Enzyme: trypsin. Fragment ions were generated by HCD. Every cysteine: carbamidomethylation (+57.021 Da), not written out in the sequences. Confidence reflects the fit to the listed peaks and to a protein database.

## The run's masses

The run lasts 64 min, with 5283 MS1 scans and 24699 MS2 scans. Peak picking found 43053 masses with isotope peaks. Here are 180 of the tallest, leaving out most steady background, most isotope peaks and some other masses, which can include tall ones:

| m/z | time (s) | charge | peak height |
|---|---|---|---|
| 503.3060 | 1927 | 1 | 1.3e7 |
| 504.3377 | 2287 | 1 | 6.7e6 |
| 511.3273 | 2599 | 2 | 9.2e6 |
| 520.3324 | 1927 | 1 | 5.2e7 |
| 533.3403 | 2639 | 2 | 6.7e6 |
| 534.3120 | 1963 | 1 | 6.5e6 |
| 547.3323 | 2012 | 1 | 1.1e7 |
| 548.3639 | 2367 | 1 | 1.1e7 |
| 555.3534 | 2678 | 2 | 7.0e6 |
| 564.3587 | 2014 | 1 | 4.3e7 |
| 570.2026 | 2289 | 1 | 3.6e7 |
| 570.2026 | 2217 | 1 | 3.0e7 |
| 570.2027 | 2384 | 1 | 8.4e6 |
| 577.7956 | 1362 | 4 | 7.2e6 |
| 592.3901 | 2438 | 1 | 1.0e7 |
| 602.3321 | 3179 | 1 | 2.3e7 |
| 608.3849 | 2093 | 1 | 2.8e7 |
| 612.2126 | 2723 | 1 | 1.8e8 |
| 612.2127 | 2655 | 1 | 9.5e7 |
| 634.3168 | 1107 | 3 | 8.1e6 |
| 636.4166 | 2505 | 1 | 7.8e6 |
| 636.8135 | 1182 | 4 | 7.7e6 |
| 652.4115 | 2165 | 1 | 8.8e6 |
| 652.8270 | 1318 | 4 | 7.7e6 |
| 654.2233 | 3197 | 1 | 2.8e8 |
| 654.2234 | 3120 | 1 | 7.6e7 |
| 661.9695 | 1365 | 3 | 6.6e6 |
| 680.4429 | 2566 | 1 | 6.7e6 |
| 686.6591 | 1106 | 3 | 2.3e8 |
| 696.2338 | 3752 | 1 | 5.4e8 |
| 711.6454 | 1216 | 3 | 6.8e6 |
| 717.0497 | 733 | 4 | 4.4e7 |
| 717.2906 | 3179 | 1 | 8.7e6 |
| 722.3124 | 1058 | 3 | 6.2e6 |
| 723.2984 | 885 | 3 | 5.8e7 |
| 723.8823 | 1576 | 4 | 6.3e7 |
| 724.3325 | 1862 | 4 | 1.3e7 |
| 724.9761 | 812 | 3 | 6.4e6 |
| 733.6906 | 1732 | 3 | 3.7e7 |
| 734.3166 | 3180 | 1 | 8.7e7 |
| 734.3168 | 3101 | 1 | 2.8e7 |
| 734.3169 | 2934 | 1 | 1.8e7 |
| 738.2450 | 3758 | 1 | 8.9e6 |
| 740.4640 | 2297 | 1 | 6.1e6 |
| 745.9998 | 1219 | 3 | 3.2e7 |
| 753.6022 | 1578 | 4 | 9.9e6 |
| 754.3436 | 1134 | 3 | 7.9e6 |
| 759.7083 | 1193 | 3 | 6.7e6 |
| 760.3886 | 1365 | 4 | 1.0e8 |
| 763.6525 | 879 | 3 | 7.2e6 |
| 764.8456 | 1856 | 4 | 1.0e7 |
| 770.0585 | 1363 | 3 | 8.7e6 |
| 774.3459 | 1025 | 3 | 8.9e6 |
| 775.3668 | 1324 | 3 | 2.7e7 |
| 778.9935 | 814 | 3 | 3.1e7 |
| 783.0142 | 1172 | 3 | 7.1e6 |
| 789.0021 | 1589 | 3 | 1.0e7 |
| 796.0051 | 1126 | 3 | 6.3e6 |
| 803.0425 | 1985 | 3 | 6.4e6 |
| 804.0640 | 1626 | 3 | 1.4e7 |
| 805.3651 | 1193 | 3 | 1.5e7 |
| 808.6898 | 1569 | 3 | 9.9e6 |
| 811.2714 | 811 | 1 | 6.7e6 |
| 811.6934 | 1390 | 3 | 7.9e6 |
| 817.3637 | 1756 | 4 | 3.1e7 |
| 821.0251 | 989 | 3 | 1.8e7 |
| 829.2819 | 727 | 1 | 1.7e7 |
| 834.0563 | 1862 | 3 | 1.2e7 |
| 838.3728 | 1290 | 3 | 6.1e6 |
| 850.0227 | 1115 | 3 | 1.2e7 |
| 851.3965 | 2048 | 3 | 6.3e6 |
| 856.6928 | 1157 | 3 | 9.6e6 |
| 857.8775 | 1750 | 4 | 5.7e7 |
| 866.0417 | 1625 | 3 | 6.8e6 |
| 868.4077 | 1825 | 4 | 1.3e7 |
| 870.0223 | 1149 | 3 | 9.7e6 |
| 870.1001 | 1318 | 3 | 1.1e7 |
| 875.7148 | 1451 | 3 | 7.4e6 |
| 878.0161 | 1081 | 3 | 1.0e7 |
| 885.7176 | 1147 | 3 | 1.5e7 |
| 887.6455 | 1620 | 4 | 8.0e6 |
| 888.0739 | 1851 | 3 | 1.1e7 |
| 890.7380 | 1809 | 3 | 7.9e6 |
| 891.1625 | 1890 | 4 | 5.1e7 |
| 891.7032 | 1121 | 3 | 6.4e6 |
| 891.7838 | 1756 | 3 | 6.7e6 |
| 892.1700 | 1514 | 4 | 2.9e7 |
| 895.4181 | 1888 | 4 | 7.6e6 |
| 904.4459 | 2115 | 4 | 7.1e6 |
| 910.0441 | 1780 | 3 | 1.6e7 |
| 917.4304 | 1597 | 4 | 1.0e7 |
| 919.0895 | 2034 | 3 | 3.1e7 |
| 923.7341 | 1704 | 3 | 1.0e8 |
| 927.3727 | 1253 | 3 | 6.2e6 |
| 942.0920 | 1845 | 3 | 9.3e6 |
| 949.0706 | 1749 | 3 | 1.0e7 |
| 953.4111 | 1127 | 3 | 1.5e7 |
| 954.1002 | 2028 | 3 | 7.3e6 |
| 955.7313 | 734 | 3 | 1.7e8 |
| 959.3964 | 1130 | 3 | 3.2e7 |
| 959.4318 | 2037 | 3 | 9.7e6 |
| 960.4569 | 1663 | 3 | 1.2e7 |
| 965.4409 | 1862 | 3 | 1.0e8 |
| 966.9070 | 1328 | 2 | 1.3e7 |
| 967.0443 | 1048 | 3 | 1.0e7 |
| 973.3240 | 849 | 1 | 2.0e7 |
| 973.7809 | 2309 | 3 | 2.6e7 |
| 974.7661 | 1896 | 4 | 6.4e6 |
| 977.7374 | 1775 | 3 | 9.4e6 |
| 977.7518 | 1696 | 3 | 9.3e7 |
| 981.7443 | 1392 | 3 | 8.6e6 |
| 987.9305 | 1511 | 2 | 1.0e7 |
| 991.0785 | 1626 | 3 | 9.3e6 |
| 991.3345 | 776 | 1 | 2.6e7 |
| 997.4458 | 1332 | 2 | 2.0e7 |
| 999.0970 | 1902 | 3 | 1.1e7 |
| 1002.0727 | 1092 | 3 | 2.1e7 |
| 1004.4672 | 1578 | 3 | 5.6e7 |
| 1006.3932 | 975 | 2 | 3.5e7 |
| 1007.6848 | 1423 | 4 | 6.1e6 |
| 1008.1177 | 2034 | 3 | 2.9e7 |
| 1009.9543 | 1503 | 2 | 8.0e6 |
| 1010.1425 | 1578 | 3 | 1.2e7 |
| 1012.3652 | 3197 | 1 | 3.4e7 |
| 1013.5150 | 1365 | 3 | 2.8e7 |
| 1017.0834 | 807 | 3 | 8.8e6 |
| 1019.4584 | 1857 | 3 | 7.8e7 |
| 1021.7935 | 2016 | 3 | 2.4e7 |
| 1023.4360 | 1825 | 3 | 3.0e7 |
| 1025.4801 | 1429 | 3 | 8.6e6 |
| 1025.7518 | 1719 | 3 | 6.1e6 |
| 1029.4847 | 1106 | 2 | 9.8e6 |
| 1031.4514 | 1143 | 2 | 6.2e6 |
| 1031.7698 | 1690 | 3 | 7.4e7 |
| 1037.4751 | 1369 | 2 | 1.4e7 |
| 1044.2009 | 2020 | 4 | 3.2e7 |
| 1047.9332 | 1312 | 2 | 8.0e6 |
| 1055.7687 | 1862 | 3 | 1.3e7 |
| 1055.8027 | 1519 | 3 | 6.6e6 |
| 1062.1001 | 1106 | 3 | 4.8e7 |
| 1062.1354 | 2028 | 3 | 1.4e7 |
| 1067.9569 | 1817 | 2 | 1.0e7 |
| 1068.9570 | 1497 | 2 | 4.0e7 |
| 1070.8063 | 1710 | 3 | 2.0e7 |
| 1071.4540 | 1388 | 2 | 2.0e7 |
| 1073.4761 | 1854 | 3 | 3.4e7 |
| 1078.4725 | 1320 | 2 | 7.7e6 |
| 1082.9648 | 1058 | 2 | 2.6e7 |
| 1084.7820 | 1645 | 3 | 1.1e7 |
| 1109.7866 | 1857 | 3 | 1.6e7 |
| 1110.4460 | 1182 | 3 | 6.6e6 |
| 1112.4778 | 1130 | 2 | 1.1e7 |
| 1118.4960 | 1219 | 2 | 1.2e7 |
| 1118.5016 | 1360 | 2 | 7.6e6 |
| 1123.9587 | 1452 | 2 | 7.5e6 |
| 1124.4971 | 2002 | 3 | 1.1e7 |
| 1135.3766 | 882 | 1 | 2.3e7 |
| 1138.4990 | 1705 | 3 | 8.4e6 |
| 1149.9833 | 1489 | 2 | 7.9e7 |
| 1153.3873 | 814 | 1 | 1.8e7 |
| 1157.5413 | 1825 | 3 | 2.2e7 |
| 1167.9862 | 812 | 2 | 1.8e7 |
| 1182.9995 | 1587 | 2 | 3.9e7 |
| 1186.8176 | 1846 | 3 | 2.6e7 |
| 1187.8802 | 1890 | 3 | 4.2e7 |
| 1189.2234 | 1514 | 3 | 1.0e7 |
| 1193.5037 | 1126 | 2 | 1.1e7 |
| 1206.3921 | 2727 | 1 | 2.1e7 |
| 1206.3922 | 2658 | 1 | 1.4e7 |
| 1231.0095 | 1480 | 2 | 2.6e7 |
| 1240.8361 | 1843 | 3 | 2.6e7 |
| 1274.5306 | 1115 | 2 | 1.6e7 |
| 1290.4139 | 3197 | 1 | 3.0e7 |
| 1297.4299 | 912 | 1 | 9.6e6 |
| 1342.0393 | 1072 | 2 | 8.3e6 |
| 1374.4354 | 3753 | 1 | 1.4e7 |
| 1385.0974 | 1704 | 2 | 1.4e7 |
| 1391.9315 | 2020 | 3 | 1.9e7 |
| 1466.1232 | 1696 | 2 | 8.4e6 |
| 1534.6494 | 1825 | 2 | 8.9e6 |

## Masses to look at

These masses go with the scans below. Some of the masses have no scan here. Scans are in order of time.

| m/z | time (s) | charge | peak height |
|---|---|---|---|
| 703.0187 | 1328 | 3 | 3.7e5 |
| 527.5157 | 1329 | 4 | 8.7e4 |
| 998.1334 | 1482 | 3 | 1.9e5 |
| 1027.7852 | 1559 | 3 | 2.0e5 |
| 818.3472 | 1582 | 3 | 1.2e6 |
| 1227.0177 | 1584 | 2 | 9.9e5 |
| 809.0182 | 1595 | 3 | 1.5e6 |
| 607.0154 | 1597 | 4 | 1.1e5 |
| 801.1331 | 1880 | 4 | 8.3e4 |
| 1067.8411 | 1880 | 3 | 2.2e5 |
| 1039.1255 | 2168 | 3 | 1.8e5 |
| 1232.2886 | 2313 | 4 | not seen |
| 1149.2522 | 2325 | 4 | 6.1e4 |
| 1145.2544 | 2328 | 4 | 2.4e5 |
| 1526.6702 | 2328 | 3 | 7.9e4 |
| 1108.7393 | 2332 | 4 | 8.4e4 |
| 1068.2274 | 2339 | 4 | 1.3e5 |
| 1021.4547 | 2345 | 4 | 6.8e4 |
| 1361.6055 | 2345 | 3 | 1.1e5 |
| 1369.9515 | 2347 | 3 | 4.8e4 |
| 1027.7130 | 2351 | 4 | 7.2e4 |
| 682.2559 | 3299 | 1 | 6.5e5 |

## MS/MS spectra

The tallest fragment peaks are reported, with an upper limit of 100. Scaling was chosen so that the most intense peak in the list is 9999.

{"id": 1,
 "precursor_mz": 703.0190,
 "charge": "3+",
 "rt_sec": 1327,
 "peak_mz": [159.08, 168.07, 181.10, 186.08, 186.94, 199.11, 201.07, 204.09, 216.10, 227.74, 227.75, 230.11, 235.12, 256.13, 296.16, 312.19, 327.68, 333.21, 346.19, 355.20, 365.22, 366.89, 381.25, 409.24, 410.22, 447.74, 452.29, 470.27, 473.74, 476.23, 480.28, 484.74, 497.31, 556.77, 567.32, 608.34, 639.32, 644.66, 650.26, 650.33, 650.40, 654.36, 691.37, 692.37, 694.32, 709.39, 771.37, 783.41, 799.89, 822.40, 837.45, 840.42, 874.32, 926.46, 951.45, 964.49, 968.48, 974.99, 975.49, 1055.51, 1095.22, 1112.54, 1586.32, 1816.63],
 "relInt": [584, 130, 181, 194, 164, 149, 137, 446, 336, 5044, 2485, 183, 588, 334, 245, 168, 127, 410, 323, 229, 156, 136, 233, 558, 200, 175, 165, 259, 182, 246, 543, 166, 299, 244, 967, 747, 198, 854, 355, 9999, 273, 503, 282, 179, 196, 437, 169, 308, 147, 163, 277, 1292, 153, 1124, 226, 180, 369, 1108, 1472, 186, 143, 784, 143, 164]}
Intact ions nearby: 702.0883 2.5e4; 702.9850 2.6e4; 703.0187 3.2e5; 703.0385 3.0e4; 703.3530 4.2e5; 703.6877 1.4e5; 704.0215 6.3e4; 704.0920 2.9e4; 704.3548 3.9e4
Explained peaks: y(3) = 333.21; y(4) = 470.27; y(6) = 654.36; y(6)++ = 327.68; y(7) = 783.41; y(8) = 840.42; y(9) = 968.48; y(9)++ = 484.74; y(10) = 1055.51; y(11) = 1112.54; y(11)++ = 556.77; y(18)++ = 926.46; y(19)++ = 974.99; y(19)+++ = 650.33; b(2) = 159.08; b(3) = 256.13; y(9)-NH3 = 951.45; y(9)-NH3++ = 476.23; int(PPT) = 296.16; int(PTL) = 312.19; int(PPTL) = 409.24; int(PPTLA) = 480.28; int(PPTLAQ) = 608.34; y(19)++ isotope = 975.49
Rank 1: SAPPTLAQTQGSQGESPHSVK (firm, 99%)

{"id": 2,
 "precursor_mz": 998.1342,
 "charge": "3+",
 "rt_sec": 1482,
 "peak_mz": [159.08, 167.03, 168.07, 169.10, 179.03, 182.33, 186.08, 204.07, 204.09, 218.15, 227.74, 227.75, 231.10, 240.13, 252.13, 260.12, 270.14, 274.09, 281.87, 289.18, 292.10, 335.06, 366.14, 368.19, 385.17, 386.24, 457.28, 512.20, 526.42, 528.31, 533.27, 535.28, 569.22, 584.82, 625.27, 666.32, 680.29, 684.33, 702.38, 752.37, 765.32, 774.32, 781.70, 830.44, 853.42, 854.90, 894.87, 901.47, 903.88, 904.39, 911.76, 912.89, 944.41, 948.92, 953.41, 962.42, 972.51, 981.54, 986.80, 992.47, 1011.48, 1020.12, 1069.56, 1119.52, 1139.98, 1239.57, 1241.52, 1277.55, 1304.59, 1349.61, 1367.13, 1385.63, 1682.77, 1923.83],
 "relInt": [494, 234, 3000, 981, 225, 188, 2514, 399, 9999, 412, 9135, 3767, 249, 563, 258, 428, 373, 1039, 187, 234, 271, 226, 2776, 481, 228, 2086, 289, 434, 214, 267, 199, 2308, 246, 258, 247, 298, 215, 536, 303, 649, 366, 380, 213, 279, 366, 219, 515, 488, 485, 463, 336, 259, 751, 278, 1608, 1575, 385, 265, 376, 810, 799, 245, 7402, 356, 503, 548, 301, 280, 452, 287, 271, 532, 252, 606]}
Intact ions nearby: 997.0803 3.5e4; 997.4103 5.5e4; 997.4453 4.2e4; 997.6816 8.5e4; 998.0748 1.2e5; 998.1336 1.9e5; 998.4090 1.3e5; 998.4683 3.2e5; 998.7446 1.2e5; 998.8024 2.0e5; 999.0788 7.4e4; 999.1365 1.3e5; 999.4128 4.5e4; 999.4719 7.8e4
Explained peaks: y(2) = 218.15; y(3) = 289.18; y(4) = 386.24; y(5) = 457.28; y(6) = 528.31; y(8) = 702.38; y(9) = 830.44; y(10) = 901.47; y(11) = 972.51; y(12) = 1069.56; y(12)++ = 535.28; y(13)++ = 584.82; y(28)++ = 1367.13; y(28)+++ = 911.76; b(2) = 159.08; b(3) = 260.12; b(13) = 1277.55; b(18)++ = 912.89; b(19) = 1923.83; b(19)++ = 962.42; b(11)-H3PO4 = 1011.48; b(18)-H2O++ = 903.88; b(19)-H2O++ = 953.41; p-NH3+++ = 992.47; int(PAA) = 240.13; int(ATP-H2O) = 252.13; int(ATP) = 270.14; int(PAAQ) = 368.19; int(PATD) = 385.17
Rank 1: SATPATDGRAT[+79.9663]PATEESTVPAAQSSAAPAAK (fair, 75%); SATPAT[+79.9663]DGRATPATEESTVPAAQSSAAPAAK (speculative, 15%)
The peaks do not settle the modification site.

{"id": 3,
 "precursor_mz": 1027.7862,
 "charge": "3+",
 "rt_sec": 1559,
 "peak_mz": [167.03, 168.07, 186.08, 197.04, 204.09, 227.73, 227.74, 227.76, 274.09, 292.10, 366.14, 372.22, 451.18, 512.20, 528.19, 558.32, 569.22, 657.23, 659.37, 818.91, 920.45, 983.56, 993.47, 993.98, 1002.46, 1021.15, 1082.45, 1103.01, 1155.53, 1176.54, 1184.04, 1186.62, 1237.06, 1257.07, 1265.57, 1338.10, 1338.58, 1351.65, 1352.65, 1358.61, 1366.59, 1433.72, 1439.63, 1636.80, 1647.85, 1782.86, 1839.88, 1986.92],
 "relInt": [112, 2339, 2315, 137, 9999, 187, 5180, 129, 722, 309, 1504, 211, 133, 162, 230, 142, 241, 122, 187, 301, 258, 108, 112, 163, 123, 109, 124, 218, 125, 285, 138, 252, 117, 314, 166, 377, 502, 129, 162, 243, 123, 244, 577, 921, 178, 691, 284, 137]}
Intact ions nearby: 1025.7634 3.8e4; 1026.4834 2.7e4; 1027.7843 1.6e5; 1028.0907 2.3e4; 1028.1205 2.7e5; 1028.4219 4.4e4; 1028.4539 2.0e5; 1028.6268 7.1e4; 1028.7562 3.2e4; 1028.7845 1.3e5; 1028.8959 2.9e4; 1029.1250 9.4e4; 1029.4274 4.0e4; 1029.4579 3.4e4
Explained peaks: y(4) = 372.22; y(6) = 558.32; y(7) = 659.37; y(10) = 983.56; b(4) = 451.18; HexNAc-2H2O = 168.07; HexNAc-H2O = 186.08; HexNAc = 204.09; HexHexNAc = 366.14; HexHexNAcFuc = 512.20; Hex2HexNAc = 528.19; Y1++ = 818.91; Y2++ = 920.45; Y2+Fuc++ = 993.47; Y0 = 1433.72; Y1 = 1636.80; Y1+Fuc = 1782.86; Y2 = 1839.88; Y2+Fuc++ isotope = 993.98
Rank 1: YTADPNITSVGPAK with an N-glycan of about 1648 Da, composition not settled (good, 90%)

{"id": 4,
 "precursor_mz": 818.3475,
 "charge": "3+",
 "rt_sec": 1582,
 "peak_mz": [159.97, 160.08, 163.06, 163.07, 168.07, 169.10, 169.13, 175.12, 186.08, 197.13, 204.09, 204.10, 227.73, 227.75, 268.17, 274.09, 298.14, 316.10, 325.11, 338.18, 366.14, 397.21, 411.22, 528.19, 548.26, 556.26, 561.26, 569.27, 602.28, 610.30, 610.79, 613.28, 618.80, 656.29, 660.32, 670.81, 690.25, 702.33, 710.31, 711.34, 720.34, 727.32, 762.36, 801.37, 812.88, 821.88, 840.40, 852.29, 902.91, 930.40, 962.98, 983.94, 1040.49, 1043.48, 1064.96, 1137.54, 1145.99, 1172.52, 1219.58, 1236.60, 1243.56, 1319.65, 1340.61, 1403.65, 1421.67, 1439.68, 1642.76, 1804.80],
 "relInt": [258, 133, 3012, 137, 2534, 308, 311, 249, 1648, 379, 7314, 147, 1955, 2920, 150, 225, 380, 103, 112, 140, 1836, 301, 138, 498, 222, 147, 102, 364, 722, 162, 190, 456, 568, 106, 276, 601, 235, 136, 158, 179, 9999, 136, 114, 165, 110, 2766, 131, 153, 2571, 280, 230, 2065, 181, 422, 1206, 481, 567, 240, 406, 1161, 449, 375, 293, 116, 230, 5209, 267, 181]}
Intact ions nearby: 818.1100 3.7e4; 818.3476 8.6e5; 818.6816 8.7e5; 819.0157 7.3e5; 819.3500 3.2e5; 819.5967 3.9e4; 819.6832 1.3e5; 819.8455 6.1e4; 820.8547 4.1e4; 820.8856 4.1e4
Explained peaks: y(1) = 175.12; y(2) = 338.18; y(4) = 556.26; y(5) = 613.28; y(6) = 727.32; y(7) = 840.40; y(9) = 1040.49; y(10) = 1137.54; y(10)++ = 569.27; b(2) = 197.13; b(3) = 268.17; b(4) = 397.21; y(5)-H2O++ = 298.14; a(2) = 169.13; HexNAc-2H2O = 168.07; HexNAc-H2O = 186.08; HexNAc = 204.09; HexHexNAc = 366.14; Hex2HexNAc = 528.19; Y2+++ = 548.26; Y3+++ = 602.28; Y0++ = 618.80; Y4+++ = 656.29; Y5+++ = 710.31; Y1++ = 720.34; Y2++ = 821.88; Y3++ = 902.91; Y4++ = 983.94; Y5++ = 1064.96; Y0 = 1236.60; Y1 = 1439.68; Y2 = 1642.76; Y3 = 1804.80; int(PA) = 169.10; int(PAEL) = 411.22
Rank 1: VPAELN[+1216.4229]GSMYR (good, 90%)

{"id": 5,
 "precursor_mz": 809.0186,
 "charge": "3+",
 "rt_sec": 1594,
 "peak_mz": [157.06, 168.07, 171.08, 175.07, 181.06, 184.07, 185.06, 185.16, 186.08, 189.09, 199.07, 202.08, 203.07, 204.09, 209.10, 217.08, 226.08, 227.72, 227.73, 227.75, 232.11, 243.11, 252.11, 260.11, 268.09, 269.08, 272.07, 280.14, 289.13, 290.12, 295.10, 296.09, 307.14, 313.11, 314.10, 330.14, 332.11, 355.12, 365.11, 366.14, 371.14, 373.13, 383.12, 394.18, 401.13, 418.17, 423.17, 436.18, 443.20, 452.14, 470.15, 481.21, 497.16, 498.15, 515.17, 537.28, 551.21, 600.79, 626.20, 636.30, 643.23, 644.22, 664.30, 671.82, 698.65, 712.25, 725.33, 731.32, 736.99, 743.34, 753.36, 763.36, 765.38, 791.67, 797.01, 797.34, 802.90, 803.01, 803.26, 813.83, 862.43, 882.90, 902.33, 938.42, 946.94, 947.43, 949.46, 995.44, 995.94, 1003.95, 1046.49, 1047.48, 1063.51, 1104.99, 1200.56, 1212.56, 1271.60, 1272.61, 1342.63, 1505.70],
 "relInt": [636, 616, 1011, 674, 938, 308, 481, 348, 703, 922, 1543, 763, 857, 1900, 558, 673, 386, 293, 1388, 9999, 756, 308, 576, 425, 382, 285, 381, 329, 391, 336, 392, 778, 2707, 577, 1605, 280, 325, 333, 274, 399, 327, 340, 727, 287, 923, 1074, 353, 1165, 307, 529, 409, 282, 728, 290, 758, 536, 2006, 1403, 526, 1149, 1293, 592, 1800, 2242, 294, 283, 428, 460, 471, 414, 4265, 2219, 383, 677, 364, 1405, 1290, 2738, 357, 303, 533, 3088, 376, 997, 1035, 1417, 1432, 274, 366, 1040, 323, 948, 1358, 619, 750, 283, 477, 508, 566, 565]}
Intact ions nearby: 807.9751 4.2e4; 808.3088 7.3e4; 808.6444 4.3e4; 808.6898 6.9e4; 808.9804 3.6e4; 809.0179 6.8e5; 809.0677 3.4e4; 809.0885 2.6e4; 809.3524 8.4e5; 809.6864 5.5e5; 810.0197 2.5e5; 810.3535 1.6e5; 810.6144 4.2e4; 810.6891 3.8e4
Explained peaks: y(2) = 307.14; y(3) = 436.18; y(4) = 551.21; y(5) = 664.30; y(6) = 763.36; y(7) = 862.43; y(8) = 949.46; y(9) = 1063.51; y(10) = 1200.56; y(10)++ = 600.79; y(11) = 1271.60; y(11)++ = 636.30; y(12) = 1342.63; y(12)++ = 671.82; y(13) = 1505.70; y(13)++ = 753.36; y(14)++ = 802.90; y(15)++ = 882.90; y(16)++ = 946.94; y(17)++ = 1003.95; y(18)++ = 1047.48; y(18)+++ = 698.65; y(19)++ = 1104.99; y(19)+++ = 736.99; b(2) = 217.08; b(3) = 332.11; b(18)++ = 995.44; y(2)-H2O = 289.13; y(2)-NH3 = 290.12; y(3)-H2O = 418.17; y(9)-NH3 = 1046.49; y(16)-NH3++ = 938.42; b(2)-H2O = 199.07; b(3)-H2O = 314.10; b(4)-H2O = 401.13; b(5)-H2O = 515.17; b(6)-H2O = 643.23; b(6)-NH3 = 644.22; b(7)-H2O = 803.26; b(8)-H2O = 902.33; a(2) = 189.09; p-H2O+++ = 803.01; int(SN[+0.9840]-CO) = 175.07; int(SN-H2O) = 184.07; int(SN[+0.9840]-H2O) = 185.06; int(SN) = 202.08; int(SN[+0.9840]) = 203.07; int(AH) = 209.10; int(CV-CO) = 232.11; int(NQ) = 243.11; int(HN) = 252.11; int(CV) = 260.11; int(AAH) = 280.14; int(SNQ) = 330.14; int(AAHN) = 394.18; int(CVY) = 423.17; int(YAAH) = 443.20; y(16)++ isotope = 947.43; b(18)++ isotope = 995.94; y(11) isotope = 1272.61
Rank 1: ESN[+0.9840]SNQCVYAAHNSVVIDECK (firm, 99%)

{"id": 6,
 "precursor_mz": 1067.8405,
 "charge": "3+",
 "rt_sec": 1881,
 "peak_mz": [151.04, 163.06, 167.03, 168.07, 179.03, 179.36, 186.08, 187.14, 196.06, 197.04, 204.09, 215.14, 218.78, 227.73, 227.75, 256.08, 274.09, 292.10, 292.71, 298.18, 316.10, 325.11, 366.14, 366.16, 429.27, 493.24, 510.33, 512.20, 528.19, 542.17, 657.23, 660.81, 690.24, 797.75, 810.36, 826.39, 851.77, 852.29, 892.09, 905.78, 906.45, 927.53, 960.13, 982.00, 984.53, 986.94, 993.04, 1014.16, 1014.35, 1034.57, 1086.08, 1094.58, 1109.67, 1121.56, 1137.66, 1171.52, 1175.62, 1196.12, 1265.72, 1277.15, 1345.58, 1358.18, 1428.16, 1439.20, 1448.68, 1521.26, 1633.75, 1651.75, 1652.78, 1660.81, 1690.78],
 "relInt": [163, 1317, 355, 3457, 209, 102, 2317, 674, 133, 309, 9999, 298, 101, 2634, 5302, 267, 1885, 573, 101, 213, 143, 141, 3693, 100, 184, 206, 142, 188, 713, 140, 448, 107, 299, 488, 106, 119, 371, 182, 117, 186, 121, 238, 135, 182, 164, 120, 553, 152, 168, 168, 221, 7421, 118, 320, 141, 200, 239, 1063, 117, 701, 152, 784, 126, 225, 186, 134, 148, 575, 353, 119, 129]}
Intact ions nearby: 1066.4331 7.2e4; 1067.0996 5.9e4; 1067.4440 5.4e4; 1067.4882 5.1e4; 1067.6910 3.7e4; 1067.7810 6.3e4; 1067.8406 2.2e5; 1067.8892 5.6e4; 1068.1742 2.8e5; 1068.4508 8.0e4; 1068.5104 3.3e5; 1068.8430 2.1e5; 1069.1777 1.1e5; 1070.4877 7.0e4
Explained peaks: y(4) = 493.24; b(2) = 215.14; b(4) = 429.27; b(8) = 927.53; b(10) = 1137.66; b(11) = 1265.72; b(3)-H2O = 298.18; b(5)-H2O = 510.33; a(2) = 187.14; a(10) = 1109.67; HexNAc-2H2O = 168.07; HexNAc-H2O = 186.08; HexNAc = 204.09; HexHexNAc = 366.14; Hex2HexNAc = 528.19; Y2+++ = 797.75; Y3+++ = 851.77; Y4+++ = 905.78; Y0++ = 993.04; Y1++ = 1094.58; Y2++ = 1196.12; Y3++ = 1277.15; Y4++ = 1358.18; Y5++ = 1439.20
Rank 1: TLTLVENRPIQLNCSVK plus an N-glycan near 1216 Da; its composition is open (good, 90%)

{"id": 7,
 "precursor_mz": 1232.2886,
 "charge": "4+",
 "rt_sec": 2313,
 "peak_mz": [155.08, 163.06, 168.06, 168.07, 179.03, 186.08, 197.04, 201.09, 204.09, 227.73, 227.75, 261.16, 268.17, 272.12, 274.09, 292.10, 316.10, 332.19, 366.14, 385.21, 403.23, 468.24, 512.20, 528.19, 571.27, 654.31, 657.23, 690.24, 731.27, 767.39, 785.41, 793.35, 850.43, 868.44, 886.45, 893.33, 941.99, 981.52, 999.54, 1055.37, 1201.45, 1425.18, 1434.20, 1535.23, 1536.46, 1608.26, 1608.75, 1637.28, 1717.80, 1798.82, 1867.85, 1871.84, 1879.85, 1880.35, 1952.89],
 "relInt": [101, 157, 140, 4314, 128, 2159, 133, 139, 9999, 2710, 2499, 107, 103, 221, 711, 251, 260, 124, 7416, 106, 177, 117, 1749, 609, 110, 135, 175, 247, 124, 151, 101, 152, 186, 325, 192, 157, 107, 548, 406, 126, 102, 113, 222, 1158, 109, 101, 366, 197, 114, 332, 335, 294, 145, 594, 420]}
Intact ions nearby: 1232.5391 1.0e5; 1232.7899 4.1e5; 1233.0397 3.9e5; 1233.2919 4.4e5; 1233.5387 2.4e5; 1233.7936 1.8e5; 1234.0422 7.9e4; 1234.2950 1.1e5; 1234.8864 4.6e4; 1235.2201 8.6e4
Explained peaks: y(2) = 261.16; y(3) = 332.19; y(4) = 403.23; y(7) = 793.35; y(18) = 1867.85; b(2) = 201.09; b(3) = 272.12; b(4) = 385.21; b(6) = 571.27; b(8) = 785.41; b(9) = 886.45; b(10) = 999.54; b(7)-H2O = 654.31; b(8)-H2O = 767.39; b(9)-H2O = 868.44; b(10)-H2O = 981.52; HexNAc-2H2O = 168.07; HexNAc-H2O = 186.08; HexNAc = 204.09; NeuAc-H2O = 274.09; NeuAc = 292.10; HexHexNAc = 366.14; HexHexNAcFuc = 512.20; Hex2HexNAc = 528.19; HexHexNAcNeuAc = 657.23; Y1++ = 1535.23; Y1+Fuc++ = 1608.26; Y3++ = 1717.80; Y4++ = 1798.82; Y5++ = 1879.85; int(PG) = 155.08; int(LPG) = 268.17; Y1+Fuc++ isotope = 1608.75; Y5++ isotope = 1880.35
Rank 1: AEALGETLTLPGLVSADN[+2059.7349]GTYTCEAANK (good, 90%)

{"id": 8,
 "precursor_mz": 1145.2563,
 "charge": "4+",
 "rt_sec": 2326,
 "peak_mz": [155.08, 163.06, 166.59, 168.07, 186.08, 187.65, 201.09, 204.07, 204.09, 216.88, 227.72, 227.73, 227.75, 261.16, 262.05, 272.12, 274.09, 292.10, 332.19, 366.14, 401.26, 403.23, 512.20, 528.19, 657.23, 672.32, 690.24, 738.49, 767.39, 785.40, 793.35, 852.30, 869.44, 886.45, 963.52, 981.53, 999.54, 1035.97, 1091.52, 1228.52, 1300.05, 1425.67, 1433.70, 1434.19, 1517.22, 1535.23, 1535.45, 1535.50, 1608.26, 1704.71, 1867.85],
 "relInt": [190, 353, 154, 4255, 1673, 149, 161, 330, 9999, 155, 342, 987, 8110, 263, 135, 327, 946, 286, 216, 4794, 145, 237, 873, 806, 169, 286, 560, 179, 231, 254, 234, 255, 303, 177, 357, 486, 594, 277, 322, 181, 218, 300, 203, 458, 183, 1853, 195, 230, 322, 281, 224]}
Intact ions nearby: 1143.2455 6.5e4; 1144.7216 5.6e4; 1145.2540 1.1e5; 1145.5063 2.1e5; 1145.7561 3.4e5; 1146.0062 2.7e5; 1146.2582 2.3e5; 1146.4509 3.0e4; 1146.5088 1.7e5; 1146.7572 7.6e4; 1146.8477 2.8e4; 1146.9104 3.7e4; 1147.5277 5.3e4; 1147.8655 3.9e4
Explained peaks: y(2) = 261.16; y(3) = 332.19; y(4) = 403.23; y(7) = 793.35; y(11) = 1228.52; y(18) = 1867.85; b(2) = 201.09; b(3) = 272.12; b(7) = 672.32; b(8) = 785.40; b(9) = 886.45; b(10) = 999.54; b(8)-H2O = 767.39; b(10)-H2O = 981.53; HexNAc-2H2O = 168.07; HexNAc-H2O = 186.08; HexNAc = 204.09; HexHexNAc = 366.14; HexHexNAcFuc = 512.20; Hex2HexNAc = 528.19; Y2+++ = 1091.52; Y0++ = 1433.70; Y1++ = 1535.23; Y1+Fuc++ = 1608.26; int(PG) = 155.08; Y0++ isotope = 1434.19
Rank 1: AEALGETLTLPGLVSADNGTYTCEAANK with an N-glycan of about 1712 Da, composition not settled (good, 90%)

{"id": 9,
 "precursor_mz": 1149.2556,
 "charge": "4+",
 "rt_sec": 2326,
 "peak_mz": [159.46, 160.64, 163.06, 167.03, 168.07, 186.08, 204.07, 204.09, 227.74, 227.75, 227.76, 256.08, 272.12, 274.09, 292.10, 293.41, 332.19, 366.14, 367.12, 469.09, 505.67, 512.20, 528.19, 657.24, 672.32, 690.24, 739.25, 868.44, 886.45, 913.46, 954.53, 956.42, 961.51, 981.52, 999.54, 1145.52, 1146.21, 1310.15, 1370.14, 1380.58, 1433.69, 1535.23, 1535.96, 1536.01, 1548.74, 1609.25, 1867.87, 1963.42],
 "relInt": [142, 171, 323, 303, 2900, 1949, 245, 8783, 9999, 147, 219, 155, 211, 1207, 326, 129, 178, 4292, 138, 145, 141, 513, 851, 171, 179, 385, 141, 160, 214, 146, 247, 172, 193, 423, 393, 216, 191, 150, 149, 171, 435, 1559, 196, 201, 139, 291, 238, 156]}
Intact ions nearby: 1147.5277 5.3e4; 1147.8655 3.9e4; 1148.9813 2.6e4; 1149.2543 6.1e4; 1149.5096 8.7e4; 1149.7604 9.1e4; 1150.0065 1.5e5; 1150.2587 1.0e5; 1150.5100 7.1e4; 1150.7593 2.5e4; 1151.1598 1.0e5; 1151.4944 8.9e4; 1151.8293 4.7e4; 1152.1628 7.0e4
Explained peaks: y(3) = 332.19; y(8) = 956.42; y(18) = 1867.87; b(3) = 272.12; b(7) = 672.32; b(9) = 886.45; b(10) = 999.54; b(9)-H2O = 868.44; b(10)-H2O = 981.52; HexNAc-2H2O = 168.07; HexNAc-H2O = 186.08; HexNAc = 204.09; HexHexNAc = 366.14; HexHexNAcFuc = 512.20; Hex2HexNAc = 528.19; Y3+++ = 1145.52; Y0++ = 1433.69; Y1++ = 1535.23
Rank 1: AEALGETLTLPGLVSADNGTYTCEAANK with an N-glycan of about 1728 Da, composition not settled (good, 90%)

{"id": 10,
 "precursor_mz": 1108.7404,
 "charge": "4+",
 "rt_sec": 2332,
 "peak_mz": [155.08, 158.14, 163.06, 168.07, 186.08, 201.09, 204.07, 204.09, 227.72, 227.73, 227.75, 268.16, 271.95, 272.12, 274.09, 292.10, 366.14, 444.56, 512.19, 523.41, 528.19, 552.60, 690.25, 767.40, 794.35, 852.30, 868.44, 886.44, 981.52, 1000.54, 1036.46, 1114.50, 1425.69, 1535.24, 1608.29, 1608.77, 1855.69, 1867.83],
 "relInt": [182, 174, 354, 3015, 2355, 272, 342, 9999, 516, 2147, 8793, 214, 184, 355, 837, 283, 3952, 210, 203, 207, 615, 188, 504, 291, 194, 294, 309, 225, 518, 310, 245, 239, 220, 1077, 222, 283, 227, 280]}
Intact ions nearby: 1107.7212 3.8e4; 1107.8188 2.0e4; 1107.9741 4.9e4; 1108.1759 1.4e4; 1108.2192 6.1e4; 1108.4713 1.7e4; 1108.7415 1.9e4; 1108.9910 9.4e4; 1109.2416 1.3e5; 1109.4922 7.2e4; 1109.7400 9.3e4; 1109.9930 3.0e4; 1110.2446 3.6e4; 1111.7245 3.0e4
Explained peaks: nothing assigned
Rank 1: unassigned

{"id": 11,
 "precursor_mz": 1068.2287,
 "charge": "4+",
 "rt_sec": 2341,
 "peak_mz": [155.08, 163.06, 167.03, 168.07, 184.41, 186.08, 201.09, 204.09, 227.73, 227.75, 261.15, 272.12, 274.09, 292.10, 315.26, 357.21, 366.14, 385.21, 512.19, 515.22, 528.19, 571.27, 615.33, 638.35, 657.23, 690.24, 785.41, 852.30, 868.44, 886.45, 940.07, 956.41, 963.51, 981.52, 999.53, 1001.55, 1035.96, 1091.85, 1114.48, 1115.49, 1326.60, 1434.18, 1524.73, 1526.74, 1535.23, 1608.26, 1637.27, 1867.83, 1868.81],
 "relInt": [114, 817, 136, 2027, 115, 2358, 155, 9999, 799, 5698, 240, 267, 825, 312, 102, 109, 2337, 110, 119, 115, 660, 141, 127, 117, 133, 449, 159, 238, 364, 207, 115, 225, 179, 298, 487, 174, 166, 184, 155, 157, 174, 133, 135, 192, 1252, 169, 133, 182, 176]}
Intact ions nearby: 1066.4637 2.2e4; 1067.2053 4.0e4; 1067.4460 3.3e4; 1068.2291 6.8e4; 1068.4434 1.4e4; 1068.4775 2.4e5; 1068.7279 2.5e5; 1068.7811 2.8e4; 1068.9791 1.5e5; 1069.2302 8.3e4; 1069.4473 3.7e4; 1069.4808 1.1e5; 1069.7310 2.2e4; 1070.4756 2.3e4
Explained peaks: y(2) = 261.15; y(8) = 956.41; y(10) = 1114.48; y(18) = 1867.83; b(2) = 201.09; b(3) = 272.12; b(4) = 385.21; b(6) = 571.27; b(8) = 785.41; b(9) = 886.45; b(10) = 999.53; b(9)-H2O = 868.44; b(10)-H2O = 981.52; a(4) = 357.21; HexNAc-2H2O = 168.07; HexNAc-H2O = 186.08; HexNAc = 204.09; HexHexNAc = 366.14; HexHexNAcFuc = 512.19; Hex2HexNAc = 528.19; Y1++ = 1535.23; Y1+Fuc++ = 1608.26; int(PG) = 155.08; y(10) isotope = 1115.49
Rank 1: AEALGETLTLPGLVSADNGTYTCEAANK carrying about 1404 Da of N-glycan of unsettled composition (good, 90%)

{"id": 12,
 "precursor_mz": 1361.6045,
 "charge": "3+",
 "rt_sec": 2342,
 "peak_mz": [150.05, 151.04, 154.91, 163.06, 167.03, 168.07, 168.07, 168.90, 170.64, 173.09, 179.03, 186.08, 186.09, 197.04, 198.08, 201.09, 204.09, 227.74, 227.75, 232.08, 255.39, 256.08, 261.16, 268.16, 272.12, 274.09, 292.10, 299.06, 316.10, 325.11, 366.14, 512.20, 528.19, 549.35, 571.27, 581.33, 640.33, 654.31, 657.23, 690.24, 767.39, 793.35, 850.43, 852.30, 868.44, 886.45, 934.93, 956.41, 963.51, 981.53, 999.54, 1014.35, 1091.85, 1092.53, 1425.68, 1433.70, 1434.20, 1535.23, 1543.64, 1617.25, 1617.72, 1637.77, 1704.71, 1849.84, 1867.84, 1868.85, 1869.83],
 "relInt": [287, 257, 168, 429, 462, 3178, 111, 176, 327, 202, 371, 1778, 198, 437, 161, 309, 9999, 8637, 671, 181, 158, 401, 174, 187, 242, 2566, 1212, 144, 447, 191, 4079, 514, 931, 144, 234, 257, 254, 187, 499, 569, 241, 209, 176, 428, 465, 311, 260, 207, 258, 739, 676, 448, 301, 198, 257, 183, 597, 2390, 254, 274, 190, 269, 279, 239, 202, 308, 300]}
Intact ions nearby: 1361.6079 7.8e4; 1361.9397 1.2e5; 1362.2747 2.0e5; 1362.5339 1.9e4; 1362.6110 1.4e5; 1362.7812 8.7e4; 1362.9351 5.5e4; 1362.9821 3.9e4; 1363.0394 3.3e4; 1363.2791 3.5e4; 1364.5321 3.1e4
Explained peaks: y(2) = 261.16; y(7) = 793.35; y(8) = 956.41; y(18) = 1867.84; b(2) = 201.09; b(3) = 272.12; b(6) = 571.27; b(9) = 886.45; b(10) = 999.54; y(18)-H2O = 1849.84; b(7)-H2O = 654.31; b(8)-H2O = 767.39; b(9)-H2O = 868.44; b(10)-H2O = 981.53; a(2) = 173.09; HexNAc-2H2O = 168.07; HexNAc-H2O = 186.08; HexNAc = 204.09; HexHexNAc = 366.14; Hex2HexNAc = 528.19; Y0++ = 1433.70; Y1++ = 1535.23; int(AN) = 186.09; int(LPG) = 268.16; Y0++ isotope = 1434.20; y(18) isotope = 1868.85
Rank 1: AEALGETLTLPGLVSADNGTYTCEAANK carrying about 1216 Da of N-glycan of unsettled composition (good, 90%)

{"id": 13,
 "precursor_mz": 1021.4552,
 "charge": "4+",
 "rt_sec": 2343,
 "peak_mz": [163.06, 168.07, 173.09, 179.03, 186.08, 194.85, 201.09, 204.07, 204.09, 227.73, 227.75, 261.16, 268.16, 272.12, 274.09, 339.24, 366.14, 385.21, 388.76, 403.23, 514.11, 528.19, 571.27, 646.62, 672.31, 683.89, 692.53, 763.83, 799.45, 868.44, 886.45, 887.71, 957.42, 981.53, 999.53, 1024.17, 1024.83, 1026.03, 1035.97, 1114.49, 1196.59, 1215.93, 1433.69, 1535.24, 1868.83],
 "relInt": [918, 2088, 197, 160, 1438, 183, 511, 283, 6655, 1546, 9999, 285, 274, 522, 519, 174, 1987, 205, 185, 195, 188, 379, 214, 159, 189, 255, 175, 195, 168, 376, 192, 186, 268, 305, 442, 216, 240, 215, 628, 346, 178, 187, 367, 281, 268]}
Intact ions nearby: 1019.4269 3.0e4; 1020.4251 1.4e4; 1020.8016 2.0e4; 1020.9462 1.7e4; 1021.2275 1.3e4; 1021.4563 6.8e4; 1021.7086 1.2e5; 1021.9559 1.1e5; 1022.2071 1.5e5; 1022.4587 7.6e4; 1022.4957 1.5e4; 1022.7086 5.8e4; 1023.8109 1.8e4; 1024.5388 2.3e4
Explained peaks: y(2) = 261.16; y(4) = 403.23; y(10) = 1114.49; b(2) = 201.09; b(3) = 272.12; b(4) = 385.21; b(6) = 571.27; b(7) = 672.31; b(9) = 886.45; b(10) = 999.53; b(9)-H2O = 868.44; b(10)-H2O = 981.53; a(2) = 173.09; HexNAc-2H2O = 168.07; HexNAc-H2O = 186.08; HexNAc = 204.09; HexHexNAc = 366.14; Hex2HexNAc = 528.19; Y0++ = 1433.69; Y1++ = 1535.24; int(LPG) = 268.16
Rank 1: AEALGETLTLPGLVSADN[+1216.4229]GTYTCEAANK (good, 90%)

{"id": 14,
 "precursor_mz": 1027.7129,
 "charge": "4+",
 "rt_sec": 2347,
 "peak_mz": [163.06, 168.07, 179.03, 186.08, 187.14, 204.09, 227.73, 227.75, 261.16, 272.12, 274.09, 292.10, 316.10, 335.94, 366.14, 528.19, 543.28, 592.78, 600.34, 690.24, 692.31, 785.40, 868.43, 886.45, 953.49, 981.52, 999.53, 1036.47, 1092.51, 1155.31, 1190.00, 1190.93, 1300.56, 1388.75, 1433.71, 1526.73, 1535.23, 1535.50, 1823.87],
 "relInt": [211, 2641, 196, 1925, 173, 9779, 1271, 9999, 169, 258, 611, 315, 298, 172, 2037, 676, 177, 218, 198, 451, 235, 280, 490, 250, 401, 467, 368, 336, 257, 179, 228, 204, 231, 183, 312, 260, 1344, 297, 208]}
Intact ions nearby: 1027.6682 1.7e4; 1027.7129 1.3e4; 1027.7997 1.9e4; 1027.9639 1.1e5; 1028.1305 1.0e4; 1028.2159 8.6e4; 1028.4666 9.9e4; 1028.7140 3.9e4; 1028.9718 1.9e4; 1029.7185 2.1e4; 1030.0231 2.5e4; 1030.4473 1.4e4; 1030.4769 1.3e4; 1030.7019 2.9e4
Explained peaks: y(2) = 261.16; y(6) = 692.31; b(3) = 272.12; b(8) = 785.40; b(9) = 886.45; b(10) = 999.53; b(9)-H2O = 868.43; b(10)-H2O = 981.52; HexNAc-2H2O = 168.07; HexNAc-H2O = 186.08; HexNAc = 204.09; HexHexNAc = 366.14; Hex2HexNAc = 528.19; Y0++ = 1433.71; Y1++ = 1535.23
Rank 1: AEALGETLTLPGLVSADNGTYTCEAANK with an N-glycan of about 1241 Da, composition not settled (good, 90%)

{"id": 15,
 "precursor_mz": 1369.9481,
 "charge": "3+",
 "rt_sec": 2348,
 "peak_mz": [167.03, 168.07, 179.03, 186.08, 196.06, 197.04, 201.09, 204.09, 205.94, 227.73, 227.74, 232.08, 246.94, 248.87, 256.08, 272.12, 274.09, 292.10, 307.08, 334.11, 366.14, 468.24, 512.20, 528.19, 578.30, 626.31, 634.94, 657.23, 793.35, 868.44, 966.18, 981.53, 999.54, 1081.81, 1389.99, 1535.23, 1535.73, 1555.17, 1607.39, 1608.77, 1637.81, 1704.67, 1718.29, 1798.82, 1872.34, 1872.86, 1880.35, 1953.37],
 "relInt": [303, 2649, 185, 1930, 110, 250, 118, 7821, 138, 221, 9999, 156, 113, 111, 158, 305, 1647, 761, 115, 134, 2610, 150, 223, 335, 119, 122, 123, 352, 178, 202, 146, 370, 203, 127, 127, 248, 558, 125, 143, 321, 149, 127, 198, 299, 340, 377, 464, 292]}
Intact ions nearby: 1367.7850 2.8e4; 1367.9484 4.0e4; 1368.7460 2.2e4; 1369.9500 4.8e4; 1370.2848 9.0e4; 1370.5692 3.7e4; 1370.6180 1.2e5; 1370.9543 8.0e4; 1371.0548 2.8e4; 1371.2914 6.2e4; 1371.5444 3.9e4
Explained peaks: nothing assigned
Rank 1: no reliable match

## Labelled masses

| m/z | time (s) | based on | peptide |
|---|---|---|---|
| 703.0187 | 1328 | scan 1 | SAPPTLAQTQGSQGESPHSVK |
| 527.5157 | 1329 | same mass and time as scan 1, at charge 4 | SAPPTLAQTQGSQGESPHSVK |
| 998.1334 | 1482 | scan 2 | SATPATDGRAT[+79.9663]PATEESTVPAAQSSAAPAAK (site uncertain) |
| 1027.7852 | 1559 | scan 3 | YTADPNITSVGPAK, glycosylated (about 1648 Da of glycan, composition uncertain) |
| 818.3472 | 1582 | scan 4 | VPAELN[+1216.4229]GSMYR |
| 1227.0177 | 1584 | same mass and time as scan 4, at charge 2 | VPAELN[+1216.4229]GSMYR |
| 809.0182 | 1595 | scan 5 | ESN[+0.9840]SNQCVYAAHNSVVIDECK |
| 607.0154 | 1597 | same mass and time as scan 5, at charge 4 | ESN[+0.9840]SNQCVYAAHNSVVIDECK |
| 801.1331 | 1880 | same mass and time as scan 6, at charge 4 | TLTLVENRPIQLNCSVK plus an N-glycan near 1216 Da; its composition is open |
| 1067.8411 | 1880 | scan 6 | TLTLVENRPIQLNCSVK plus an N-glycan near 1216 Da; its composition is open |
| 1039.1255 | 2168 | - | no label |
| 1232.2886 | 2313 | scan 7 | AEALGETLTLPGLVSADN[+2059.7349]GTYTCEAANK |
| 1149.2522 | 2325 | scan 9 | AEALGETLTLPGLVSADNGTYTCEAANK, glycosylated (about 1728 Da of glycan, composition uncertain) |
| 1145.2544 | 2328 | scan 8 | AEALGETLTLPGLVSADNGTYTCEAANK carrying about 1712 Da of N-glycan of unsettled composition |
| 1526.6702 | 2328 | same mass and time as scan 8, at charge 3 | AEALGETLTLPGLVSADNGTYTCEAANK plus an N-glycan near 1712 Da; its composition is open |
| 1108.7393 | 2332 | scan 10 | no label |
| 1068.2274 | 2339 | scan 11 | AEALGETLTLPGLVSADNGTYTCEAANK plus an N-glycan near 1404 Da; its composition is open |
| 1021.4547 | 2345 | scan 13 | AEALGETLTLPGLVSADN[+1216.4229]GTYTCEAANK |
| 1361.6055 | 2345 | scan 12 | AEALGETLTLPGLVSADNGTYTCEAANK plus an N-glycan near 1216 Da; its composition is open |
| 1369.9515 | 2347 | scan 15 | no label |
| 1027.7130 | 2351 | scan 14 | AEALGETLTLPGLVSADNGTYTCEAANK with an N-glycan of about 1241 Da, composition not settled |
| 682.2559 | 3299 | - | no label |